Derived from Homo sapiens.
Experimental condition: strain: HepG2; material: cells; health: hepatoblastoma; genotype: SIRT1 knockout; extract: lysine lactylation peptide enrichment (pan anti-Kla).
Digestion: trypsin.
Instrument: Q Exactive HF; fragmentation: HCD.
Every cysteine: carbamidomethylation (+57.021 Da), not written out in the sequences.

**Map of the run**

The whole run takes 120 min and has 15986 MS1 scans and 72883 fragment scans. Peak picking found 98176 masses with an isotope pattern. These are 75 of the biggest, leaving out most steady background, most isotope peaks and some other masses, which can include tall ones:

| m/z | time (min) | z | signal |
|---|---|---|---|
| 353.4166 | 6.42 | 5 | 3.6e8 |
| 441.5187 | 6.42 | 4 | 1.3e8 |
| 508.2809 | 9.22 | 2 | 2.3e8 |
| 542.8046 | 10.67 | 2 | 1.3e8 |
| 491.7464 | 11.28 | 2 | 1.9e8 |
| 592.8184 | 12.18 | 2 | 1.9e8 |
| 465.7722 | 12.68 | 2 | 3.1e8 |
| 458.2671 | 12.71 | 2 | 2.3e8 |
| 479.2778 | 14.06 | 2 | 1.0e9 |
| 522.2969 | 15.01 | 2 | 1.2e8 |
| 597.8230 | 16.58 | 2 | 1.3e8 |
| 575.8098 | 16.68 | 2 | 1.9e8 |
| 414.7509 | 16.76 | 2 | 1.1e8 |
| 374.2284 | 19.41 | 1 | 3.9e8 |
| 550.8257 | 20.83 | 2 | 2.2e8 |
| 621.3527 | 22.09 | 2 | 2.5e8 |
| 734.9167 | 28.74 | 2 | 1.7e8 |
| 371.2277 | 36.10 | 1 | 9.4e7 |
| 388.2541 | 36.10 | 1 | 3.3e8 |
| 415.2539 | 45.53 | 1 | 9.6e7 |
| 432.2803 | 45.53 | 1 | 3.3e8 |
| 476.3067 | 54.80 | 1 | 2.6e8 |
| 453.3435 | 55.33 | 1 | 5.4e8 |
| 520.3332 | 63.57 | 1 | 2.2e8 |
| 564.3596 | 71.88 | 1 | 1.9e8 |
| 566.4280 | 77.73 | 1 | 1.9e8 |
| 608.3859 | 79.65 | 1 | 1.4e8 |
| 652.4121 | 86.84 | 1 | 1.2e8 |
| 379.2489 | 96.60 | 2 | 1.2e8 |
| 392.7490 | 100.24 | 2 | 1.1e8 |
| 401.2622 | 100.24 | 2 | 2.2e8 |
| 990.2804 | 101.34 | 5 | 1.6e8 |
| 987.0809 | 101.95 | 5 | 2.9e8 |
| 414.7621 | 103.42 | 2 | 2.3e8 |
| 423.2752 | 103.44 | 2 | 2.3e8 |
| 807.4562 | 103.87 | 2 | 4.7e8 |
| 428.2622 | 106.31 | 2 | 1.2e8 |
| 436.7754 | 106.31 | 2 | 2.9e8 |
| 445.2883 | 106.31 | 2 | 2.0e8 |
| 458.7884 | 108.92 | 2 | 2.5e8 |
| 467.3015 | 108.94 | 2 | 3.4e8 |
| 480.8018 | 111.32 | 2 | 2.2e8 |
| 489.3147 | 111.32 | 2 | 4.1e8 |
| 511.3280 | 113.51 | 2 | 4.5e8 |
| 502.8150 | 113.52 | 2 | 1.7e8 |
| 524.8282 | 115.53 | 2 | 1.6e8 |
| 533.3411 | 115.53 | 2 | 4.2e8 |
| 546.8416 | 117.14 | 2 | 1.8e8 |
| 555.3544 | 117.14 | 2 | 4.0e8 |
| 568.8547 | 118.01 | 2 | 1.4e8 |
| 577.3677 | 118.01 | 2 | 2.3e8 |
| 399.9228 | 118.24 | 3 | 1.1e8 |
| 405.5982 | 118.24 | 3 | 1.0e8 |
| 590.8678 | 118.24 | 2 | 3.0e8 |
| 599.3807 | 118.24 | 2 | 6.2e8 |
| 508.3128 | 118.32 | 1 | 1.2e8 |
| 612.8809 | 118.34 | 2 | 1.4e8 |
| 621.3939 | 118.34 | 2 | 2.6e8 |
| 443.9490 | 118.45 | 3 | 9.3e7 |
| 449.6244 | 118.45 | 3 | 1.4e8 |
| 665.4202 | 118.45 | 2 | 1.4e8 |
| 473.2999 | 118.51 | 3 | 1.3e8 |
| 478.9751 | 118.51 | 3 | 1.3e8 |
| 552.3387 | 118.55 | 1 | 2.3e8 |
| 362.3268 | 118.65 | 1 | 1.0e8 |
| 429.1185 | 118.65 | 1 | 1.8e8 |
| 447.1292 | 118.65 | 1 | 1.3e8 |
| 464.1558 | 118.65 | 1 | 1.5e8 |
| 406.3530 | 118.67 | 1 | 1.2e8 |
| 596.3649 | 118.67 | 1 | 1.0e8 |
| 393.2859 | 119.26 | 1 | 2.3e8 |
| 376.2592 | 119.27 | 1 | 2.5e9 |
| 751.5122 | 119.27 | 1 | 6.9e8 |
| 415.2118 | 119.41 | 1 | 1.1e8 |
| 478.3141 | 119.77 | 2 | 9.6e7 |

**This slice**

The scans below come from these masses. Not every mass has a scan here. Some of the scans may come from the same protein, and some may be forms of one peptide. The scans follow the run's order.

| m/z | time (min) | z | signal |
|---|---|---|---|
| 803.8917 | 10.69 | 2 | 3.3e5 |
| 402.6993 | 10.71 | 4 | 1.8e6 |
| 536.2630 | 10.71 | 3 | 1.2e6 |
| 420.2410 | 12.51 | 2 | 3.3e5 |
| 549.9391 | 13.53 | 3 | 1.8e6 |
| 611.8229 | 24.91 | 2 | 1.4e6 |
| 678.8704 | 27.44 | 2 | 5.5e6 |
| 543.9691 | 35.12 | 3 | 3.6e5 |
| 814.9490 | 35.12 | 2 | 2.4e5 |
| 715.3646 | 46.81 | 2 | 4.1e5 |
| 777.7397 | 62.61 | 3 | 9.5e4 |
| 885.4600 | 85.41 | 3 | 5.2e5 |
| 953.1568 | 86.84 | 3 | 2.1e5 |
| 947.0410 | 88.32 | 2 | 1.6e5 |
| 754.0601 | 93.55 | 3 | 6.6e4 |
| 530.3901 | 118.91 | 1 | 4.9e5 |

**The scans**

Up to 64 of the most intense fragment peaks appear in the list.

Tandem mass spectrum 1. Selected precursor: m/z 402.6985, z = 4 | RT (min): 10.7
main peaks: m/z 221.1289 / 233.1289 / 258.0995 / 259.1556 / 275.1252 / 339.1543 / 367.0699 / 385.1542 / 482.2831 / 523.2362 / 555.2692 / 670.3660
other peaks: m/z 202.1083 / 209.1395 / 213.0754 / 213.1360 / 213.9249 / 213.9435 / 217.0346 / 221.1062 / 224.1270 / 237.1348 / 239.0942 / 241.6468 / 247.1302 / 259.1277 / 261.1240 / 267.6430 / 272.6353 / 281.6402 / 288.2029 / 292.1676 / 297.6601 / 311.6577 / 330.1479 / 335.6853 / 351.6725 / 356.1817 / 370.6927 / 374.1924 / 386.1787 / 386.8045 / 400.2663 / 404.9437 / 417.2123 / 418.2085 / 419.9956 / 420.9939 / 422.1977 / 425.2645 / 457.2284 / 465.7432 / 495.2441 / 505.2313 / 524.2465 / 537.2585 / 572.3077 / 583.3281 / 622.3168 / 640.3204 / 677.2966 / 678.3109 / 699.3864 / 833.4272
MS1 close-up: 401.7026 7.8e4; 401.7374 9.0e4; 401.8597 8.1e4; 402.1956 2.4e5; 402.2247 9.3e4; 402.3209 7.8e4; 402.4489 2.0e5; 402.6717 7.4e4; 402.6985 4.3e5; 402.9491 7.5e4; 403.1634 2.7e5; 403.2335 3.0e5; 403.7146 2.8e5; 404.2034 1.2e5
Putative IDs:
1. HHK[+72.0211]SDPYSTGHLR as its M+1 isotope - good
Assigned peaks: y2 (288.2029); y3 (425.2645); y3++ (213.1360); y4 (482.2831); y4++ (241.6468); y5 (583.3281); y5++ (292.1676); y6 (670.3660); y6++ (335.6853); y6+++ (224.1270); y7 (833.4272); y7++ (417.2123); y8++ (465.7432); b2 (275.1252); b4++ (281.6402); b5 (677.2966); b5++ (339.1543); y4-NH3++ (233.1289); b3-H2O (457.2284); b4-H2O++ (272.6353); b5-H2O++ (330.1479); a2 (247.1302); int. PY (261.1240)

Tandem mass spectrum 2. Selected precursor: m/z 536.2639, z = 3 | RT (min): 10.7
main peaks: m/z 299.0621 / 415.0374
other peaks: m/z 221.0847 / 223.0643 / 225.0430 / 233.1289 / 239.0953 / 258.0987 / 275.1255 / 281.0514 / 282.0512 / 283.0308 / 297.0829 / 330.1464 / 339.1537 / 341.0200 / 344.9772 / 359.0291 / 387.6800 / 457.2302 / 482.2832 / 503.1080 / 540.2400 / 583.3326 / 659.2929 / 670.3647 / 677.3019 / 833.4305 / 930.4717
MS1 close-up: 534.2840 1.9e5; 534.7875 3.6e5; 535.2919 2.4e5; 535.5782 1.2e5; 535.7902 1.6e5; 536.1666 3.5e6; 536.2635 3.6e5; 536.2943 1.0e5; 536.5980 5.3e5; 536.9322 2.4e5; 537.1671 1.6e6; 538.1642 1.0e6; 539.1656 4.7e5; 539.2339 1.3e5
Putative IDs:
1. HHK[+72.0211]SDPYSTGHLR - fair
Assigned peaks: y4 (482.2832); y5 (583.3326); y6 (670.3647); y7 (833.4305); y8 (930.4717); b2 (275.1255); b5 (677.3019); b5++ (339.1537); b6++ (387.6800); b3-H2O (457.2302); b5-H2O (659.2929); b5-H2O++ (330.1464)

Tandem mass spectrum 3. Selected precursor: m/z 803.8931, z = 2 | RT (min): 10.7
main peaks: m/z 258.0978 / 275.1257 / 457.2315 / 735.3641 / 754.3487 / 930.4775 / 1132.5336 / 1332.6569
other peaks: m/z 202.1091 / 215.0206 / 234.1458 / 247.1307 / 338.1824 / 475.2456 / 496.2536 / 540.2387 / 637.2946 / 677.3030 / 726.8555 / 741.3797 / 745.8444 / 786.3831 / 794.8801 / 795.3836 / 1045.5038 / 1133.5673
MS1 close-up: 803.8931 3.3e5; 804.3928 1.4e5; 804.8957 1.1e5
Putative IDs:
1. HHK[+72.0211]SDPYSTGHLR - tentative
Assigned peaks: y8 (930.4775); y9 (1045.5038); y10 (1132.5336); y11 (1332.6569); y12++ (735.3641); b2 (275.1257); b3 (475.2456); b5 (677.3030); y12-NH3++ (726.8555); b3-H2O (457.2315); a2 (247.1307); parent-H2O++ (794.8801); parent-NH3++ (795.3836); int. HK[+72.0211] (338.1824); int. HK[+72.0211]SD (540.2387)

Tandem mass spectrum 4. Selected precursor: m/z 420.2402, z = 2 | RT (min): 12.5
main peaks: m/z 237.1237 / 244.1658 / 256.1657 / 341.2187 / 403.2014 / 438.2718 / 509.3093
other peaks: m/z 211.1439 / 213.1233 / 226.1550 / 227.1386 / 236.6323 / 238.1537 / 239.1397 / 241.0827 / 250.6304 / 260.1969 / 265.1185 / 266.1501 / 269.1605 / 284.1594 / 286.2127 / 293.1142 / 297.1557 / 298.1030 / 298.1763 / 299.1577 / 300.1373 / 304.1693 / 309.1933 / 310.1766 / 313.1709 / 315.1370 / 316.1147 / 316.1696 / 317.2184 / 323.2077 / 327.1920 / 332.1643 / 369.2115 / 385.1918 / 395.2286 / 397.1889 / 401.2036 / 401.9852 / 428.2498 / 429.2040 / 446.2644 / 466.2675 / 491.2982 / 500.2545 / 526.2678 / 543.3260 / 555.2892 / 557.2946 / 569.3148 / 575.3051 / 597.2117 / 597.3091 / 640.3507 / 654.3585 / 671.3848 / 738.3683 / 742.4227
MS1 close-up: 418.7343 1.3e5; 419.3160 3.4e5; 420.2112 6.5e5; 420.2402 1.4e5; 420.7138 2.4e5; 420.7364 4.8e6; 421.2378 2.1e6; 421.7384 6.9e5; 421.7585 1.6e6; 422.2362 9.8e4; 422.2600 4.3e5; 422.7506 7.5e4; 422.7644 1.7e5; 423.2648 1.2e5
Putative IDs:
1. AK[+72.0211]EPPPK as its M+1 isotope - good
Assigned peaks: y2 (244.1658); y3 (341.2187); y4 (438.2718); y5++ (284.1594); b3 (401.2036); y2-H2O (226.1550); y2-NH3 (227.1386); y3-H2O (323.2077)

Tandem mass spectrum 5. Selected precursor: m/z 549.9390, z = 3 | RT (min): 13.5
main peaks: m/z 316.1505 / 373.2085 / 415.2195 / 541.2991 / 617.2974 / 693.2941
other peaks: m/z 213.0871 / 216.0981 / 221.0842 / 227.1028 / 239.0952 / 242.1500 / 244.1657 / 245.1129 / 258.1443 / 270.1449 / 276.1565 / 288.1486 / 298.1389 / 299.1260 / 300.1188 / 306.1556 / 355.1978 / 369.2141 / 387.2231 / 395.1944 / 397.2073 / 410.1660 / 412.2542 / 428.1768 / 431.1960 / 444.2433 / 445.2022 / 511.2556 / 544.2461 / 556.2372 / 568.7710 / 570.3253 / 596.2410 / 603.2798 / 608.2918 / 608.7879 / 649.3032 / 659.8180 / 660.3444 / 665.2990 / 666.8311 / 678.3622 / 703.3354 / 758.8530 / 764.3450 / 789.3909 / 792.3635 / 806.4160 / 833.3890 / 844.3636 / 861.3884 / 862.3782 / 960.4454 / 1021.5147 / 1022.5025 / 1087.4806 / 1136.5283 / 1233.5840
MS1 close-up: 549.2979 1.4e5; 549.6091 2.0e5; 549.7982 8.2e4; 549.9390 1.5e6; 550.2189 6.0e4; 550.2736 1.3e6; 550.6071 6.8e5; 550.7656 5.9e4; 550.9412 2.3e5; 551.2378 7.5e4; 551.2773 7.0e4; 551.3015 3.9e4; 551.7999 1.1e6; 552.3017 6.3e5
Putative IDs:
1. K[+72.0211]DVPDSQQHPAPEK - fair
Assigned peaks: y2 (276.1565); y3 (373.2085); y4 (444.2433); y5 (541.2991); y6 (678.3622); y7 (806.4160); y9 (1021.5147); y9++ (511.2556); y10 (1136.5283); y10++ (568.7710); y11 (1233.5840); y11++ (617.2974); y12++ (666.8311); b2 (316.1505); b3 (415.2195); y2-H2O (258.1443); y3-H2O (355.1978); y6-H2O (660.3444); y7-NH3 (789.3909); y7-NH3++ (395.1944); y11-H2O++ (608.2918); y11-NH3++ (608.7879); b2-H2O (298.1389); b2-NH3 (299.1260); b3-H2O (397.2073); a3 (387.2231); int. PD (213.0871); int. SQ (216.0981); int. PE (227.1028); int. PDS (300.1188); int. HPA (306.1556); int. PDSQ (428.1768); int. PDSQQ (556.2372); int. PDSQQH (693.2941)

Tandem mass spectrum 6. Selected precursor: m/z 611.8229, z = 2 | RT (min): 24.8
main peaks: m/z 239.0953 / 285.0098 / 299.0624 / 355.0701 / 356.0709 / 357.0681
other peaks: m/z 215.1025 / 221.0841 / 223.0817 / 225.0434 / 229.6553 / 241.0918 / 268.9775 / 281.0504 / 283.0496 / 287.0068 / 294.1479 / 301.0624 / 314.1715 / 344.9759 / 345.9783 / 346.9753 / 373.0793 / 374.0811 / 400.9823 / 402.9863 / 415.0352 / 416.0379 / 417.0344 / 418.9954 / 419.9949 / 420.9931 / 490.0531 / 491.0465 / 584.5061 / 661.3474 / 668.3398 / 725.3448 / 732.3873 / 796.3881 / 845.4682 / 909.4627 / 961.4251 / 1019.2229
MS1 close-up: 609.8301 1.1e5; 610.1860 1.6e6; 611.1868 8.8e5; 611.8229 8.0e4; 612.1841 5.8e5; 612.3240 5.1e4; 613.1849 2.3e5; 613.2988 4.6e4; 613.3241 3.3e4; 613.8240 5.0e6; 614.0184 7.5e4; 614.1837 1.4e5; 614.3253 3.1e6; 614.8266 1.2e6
Putative IDs:
1. VDVIAGSSK[+72.0211]M[+15.9949]K - speculative
Assigned peaks: y2 (294.1479); y6 (725.3448); y7 (796.3881); y8 (909.4627); b2 (215.1025); b3 (314.1715); y6-CH4SO (661.3474); y7-CH4SO (732.3873); y8-CH4SO (845.4682)

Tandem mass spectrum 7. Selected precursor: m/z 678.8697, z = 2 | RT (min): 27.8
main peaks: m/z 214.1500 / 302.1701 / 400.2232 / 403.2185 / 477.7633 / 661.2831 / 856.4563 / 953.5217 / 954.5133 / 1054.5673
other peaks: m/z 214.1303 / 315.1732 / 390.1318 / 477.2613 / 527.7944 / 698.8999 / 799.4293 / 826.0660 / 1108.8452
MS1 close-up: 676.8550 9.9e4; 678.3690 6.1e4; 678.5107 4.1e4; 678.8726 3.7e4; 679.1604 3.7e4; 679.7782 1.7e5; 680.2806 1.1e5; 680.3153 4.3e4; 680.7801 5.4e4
Putative IDs:
1. TK[+72.0211]TPGPGAQSALR as its M+1 isotope - tentative
Assigned peaks: y8 (799.4293); y8++ (400.2232); y9 (856.4563); y10 (953.5217); y10++ (477.2613); y11 (1054.5673); y11++ (527.7944); b2 (302.1701); b3 (403.2185); y10++ isotope (477.7633)

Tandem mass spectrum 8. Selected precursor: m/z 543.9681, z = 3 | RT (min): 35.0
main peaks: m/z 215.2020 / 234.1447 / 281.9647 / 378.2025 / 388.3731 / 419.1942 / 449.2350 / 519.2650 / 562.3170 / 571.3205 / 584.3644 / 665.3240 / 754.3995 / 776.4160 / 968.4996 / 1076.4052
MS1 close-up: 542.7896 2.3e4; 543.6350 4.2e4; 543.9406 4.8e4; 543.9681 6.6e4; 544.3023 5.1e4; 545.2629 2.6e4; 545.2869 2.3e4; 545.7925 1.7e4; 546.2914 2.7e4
Putative IDs:
1. KPQAEK[+72.0211]VDVIAGSSK as its M+1 isotope - tentative
2. K[+72.0211]PQAEKVDVIAGSSK as its M+1 isotope - speculative
Assigned peaks, assuming the first: y2 (234.1447); y4 (378.2025); y5 (449.2350); y6 (562.3170); y8 (776.4160); b6 (754.3995); b8 (968.4996)

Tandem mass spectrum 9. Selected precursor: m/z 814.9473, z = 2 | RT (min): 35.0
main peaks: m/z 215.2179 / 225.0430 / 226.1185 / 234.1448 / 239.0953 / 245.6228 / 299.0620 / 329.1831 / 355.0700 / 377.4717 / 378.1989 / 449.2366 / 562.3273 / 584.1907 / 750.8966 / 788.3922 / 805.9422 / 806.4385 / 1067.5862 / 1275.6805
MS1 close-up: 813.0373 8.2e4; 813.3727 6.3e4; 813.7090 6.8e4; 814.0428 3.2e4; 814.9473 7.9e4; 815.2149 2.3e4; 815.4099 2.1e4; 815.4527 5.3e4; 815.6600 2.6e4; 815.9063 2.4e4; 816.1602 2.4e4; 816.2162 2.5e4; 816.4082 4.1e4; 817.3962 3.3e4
Putative IDs:
1. KPQAEK[+72.0211]VDVIAGSSK - speculative
Assigned peaks: y2 (234.1448); y4 (378.1989); y5 (449.2366); y12 (1275.6805); y14++ (750.8966); parent-H2O++ (805.9422); parent-NH3++ (806.4385); int. PQ (226.1185); int. IAGS (329.1831)

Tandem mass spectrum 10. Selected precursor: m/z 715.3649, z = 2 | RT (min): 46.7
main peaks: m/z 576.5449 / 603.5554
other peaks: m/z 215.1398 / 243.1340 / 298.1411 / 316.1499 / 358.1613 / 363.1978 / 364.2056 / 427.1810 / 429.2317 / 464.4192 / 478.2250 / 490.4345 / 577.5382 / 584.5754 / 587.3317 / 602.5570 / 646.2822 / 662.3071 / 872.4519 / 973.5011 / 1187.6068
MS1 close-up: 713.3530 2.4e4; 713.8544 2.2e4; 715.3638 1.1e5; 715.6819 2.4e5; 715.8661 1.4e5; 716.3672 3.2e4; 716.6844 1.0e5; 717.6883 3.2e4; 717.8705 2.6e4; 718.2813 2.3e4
Putative IDs:
1. IEDVTPIPSDSTR - firm
Assigned peaks: y3 (363.1978); y4 (478.2250); y6 (662.3071); y8 (872.4519); y9 (973.5011); y11 (1187.6068); b2 (243.1340); b3 (358.1613); a2 (215.1398); int. DVT-H2O (298.1411); int. DVT (316.1499)

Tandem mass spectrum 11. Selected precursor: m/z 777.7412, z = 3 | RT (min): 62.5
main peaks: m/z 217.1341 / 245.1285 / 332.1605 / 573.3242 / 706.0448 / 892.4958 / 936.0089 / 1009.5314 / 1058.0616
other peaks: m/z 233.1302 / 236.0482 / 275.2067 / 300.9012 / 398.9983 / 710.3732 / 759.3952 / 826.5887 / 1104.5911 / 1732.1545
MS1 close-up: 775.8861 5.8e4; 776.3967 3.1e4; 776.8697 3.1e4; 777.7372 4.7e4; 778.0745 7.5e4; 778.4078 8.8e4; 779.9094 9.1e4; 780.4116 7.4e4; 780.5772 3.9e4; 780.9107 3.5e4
Putative IDs:
1. SEPFSPSLRPEPPK[+72.0211]HPESIK - tentative
Assigned peaks: y5 (573.3242); y6 (710.3732); y9 (1104.5911); y15++ (892.4958); y16++ (936.0089); y17++ (1009.5314); y18++ (1058.0616); int. PF-CO (217.1341); int. PF (245.1285); int. PFS (332.1605)

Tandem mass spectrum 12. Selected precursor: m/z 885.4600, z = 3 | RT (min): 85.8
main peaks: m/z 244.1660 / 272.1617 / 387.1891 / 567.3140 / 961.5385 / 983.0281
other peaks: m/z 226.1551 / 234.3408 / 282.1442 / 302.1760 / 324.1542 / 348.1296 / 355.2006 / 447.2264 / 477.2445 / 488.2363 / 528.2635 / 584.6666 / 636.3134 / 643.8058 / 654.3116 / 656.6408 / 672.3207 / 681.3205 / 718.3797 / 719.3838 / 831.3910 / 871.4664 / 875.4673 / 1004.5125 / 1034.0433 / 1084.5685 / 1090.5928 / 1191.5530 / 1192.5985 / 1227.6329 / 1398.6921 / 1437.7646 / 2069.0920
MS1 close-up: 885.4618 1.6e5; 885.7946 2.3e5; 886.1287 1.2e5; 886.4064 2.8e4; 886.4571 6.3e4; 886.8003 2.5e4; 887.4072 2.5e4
Putative IDs:
1. K[+72.0211]ADTTTPTTIDPIHEPPSLPPEPK - tentative
Assigned peaks: y2 (244.1660); y5 (567.3140); y9 (961.5385); y10 (1090.5928); y11 (1227.6329); y13 (1437.7646); y13++ (719.3838); y18++ (983.0281); b2 (272.1617); b3 (387.1891); b4 (488.2363); y2-H2O (226.1551); y3-H2O (355.2006); y16-NH3++ (875.4673); b6-H2O (672.3207); b10-H2O (1084.5685); int. PPS (282.1442); int. EPP (324.1542); int. PIHE (477.2445)

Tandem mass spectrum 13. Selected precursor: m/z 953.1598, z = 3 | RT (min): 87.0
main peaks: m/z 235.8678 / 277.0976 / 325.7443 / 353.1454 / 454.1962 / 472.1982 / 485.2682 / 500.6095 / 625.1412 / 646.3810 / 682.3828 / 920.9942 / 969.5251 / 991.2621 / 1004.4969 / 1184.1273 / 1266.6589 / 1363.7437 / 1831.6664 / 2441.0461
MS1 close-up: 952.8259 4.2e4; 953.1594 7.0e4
Putative IDs:
1. ADTTTPTTIDPIHEPPSLPPEPK[+72.0211]TTK as its M+1 isotope - speculative
Assigned peaks: y5 (646.3810); y8 (969.5251); y8++ (485.2682); y12 (1363.7437); y12++ (682.3828); y21++ (1184.1273); b5-H2O (472.1982)

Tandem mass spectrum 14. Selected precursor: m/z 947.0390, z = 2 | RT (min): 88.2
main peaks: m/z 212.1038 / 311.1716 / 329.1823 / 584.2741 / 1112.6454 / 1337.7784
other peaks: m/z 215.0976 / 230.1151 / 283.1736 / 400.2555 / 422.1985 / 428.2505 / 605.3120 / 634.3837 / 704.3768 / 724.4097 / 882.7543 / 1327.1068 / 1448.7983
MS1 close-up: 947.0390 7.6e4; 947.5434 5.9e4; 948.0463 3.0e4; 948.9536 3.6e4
Putative IDs:
1. AASVVQPQPLVVVK[+72.0211]EEK - tentative
Assigned peaks: y4 (605.3120); y5 (704.3768); y9 (1112.6454); y11 (1337.7784); b3 (230.1151); b4 (329.1823); b5 (428.2505); y12-NH3 (1448.7983); y12-H2O++ (724.4097); b3-H2O (212.1038); b4-H2O (311.1716); a5 (400.2555)

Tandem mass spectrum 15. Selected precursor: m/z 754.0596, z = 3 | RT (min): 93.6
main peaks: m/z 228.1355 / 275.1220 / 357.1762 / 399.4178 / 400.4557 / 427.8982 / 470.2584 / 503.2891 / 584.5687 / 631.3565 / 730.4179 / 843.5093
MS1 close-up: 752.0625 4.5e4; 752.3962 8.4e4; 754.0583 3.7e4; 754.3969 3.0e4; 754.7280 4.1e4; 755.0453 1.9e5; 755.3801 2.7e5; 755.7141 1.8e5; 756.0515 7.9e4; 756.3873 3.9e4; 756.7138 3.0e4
Putative IDs:
1. INELPTEETEIM[+15.9949]IVQAK[+72.0211]GR as its M+1 isotope - tentative
Assigned peaks: y4 (503.2891); y5 (631.3565); y6 (730.4179); y7 (843.5093); b2 (228.1355); b3 (357.1762); b4 (470.2584)

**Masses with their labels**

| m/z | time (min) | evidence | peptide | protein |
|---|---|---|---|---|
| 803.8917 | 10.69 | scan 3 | HHK[+72.0211]SDPYSTGHLR (only a guess) | BRD4, if the peptide is right |
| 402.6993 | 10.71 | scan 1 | HHK[+72.0211]SDPYSTGHLR as its M+1 isotope | BRD4 |
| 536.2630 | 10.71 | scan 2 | HHK[+72.0211]SDPYSTGHLR (uncertain) | BRD4, if the peptide is right |
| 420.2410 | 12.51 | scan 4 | AK[+72.0211]EPPPK as its M+1 isotope | BRD4 |
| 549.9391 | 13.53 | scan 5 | K[+72.0211]DVPDSQQHPAPEK (uncertain) | BRD4, if the peptide is right |
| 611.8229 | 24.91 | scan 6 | VDVIAGSSK[+72.0211]M[+15.9949]K (only a guess) | BRD4, if the peptide is right |
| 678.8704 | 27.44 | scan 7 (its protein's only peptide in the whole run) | TK[+72.0211]TPGPGAQSALR as its M+1 isotope (only a guess) | RPS14, if the peptide is right (rests on one peptide) |
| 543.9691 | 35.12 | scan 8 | KPQAEK[+72.0211]VDVIAGSSK as its M+1 isotope (uncertain) | BRD4, if the peptide is right |
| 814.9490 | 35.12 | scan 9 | KPQAEK[+72.0211]VDVIAGSSK (only a guess) | BRD4, if the peptide is right |
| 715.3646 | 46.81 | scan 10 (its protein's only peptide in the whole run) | IEDVTPIPSDSTR | RPS14 (rests on one peptide) |
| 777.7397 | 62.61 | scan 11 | SEPFSPSLRPEPPK[+72.0211]HPESIK (only a guess) | BRD4, if the peptide is right |
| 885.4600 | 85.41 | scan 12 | K[+72.0211]ADTTTPTTIDPIHEPPSLPPEPK (only a guess) | BRD4, if the peptide is right |
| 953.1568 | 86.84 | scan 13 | ADTTTPTTIDPIHEPPSLPPEPK[+72.0211]TTK as its M+1 isotope (only a guess) | BRD4, if the peptide is right |
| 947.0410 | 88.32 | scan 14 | AASVVQPQPLVVVK[+72.0211]EEK (only a guess) | BRD4, if the peptide is right |
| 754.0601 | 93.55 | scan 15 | INELPTEETEIM[+15.9949]IVQAK[+72.0211]GR as its M+1 isotope (only a guess) | BRD4, if the peptide is right |
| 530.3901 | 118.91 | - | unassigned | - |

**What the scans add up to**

- Scans 1 and 4: 2 peptides of Bromodomain-containing protein 4 (BRD4, O60885). These scans cover residues 565-571 and 1048-1060 of its 1362 residues. Scans 2, 3, 5, 6, 8, 9, 11, 12, 13, 14 and 15 may belong here too.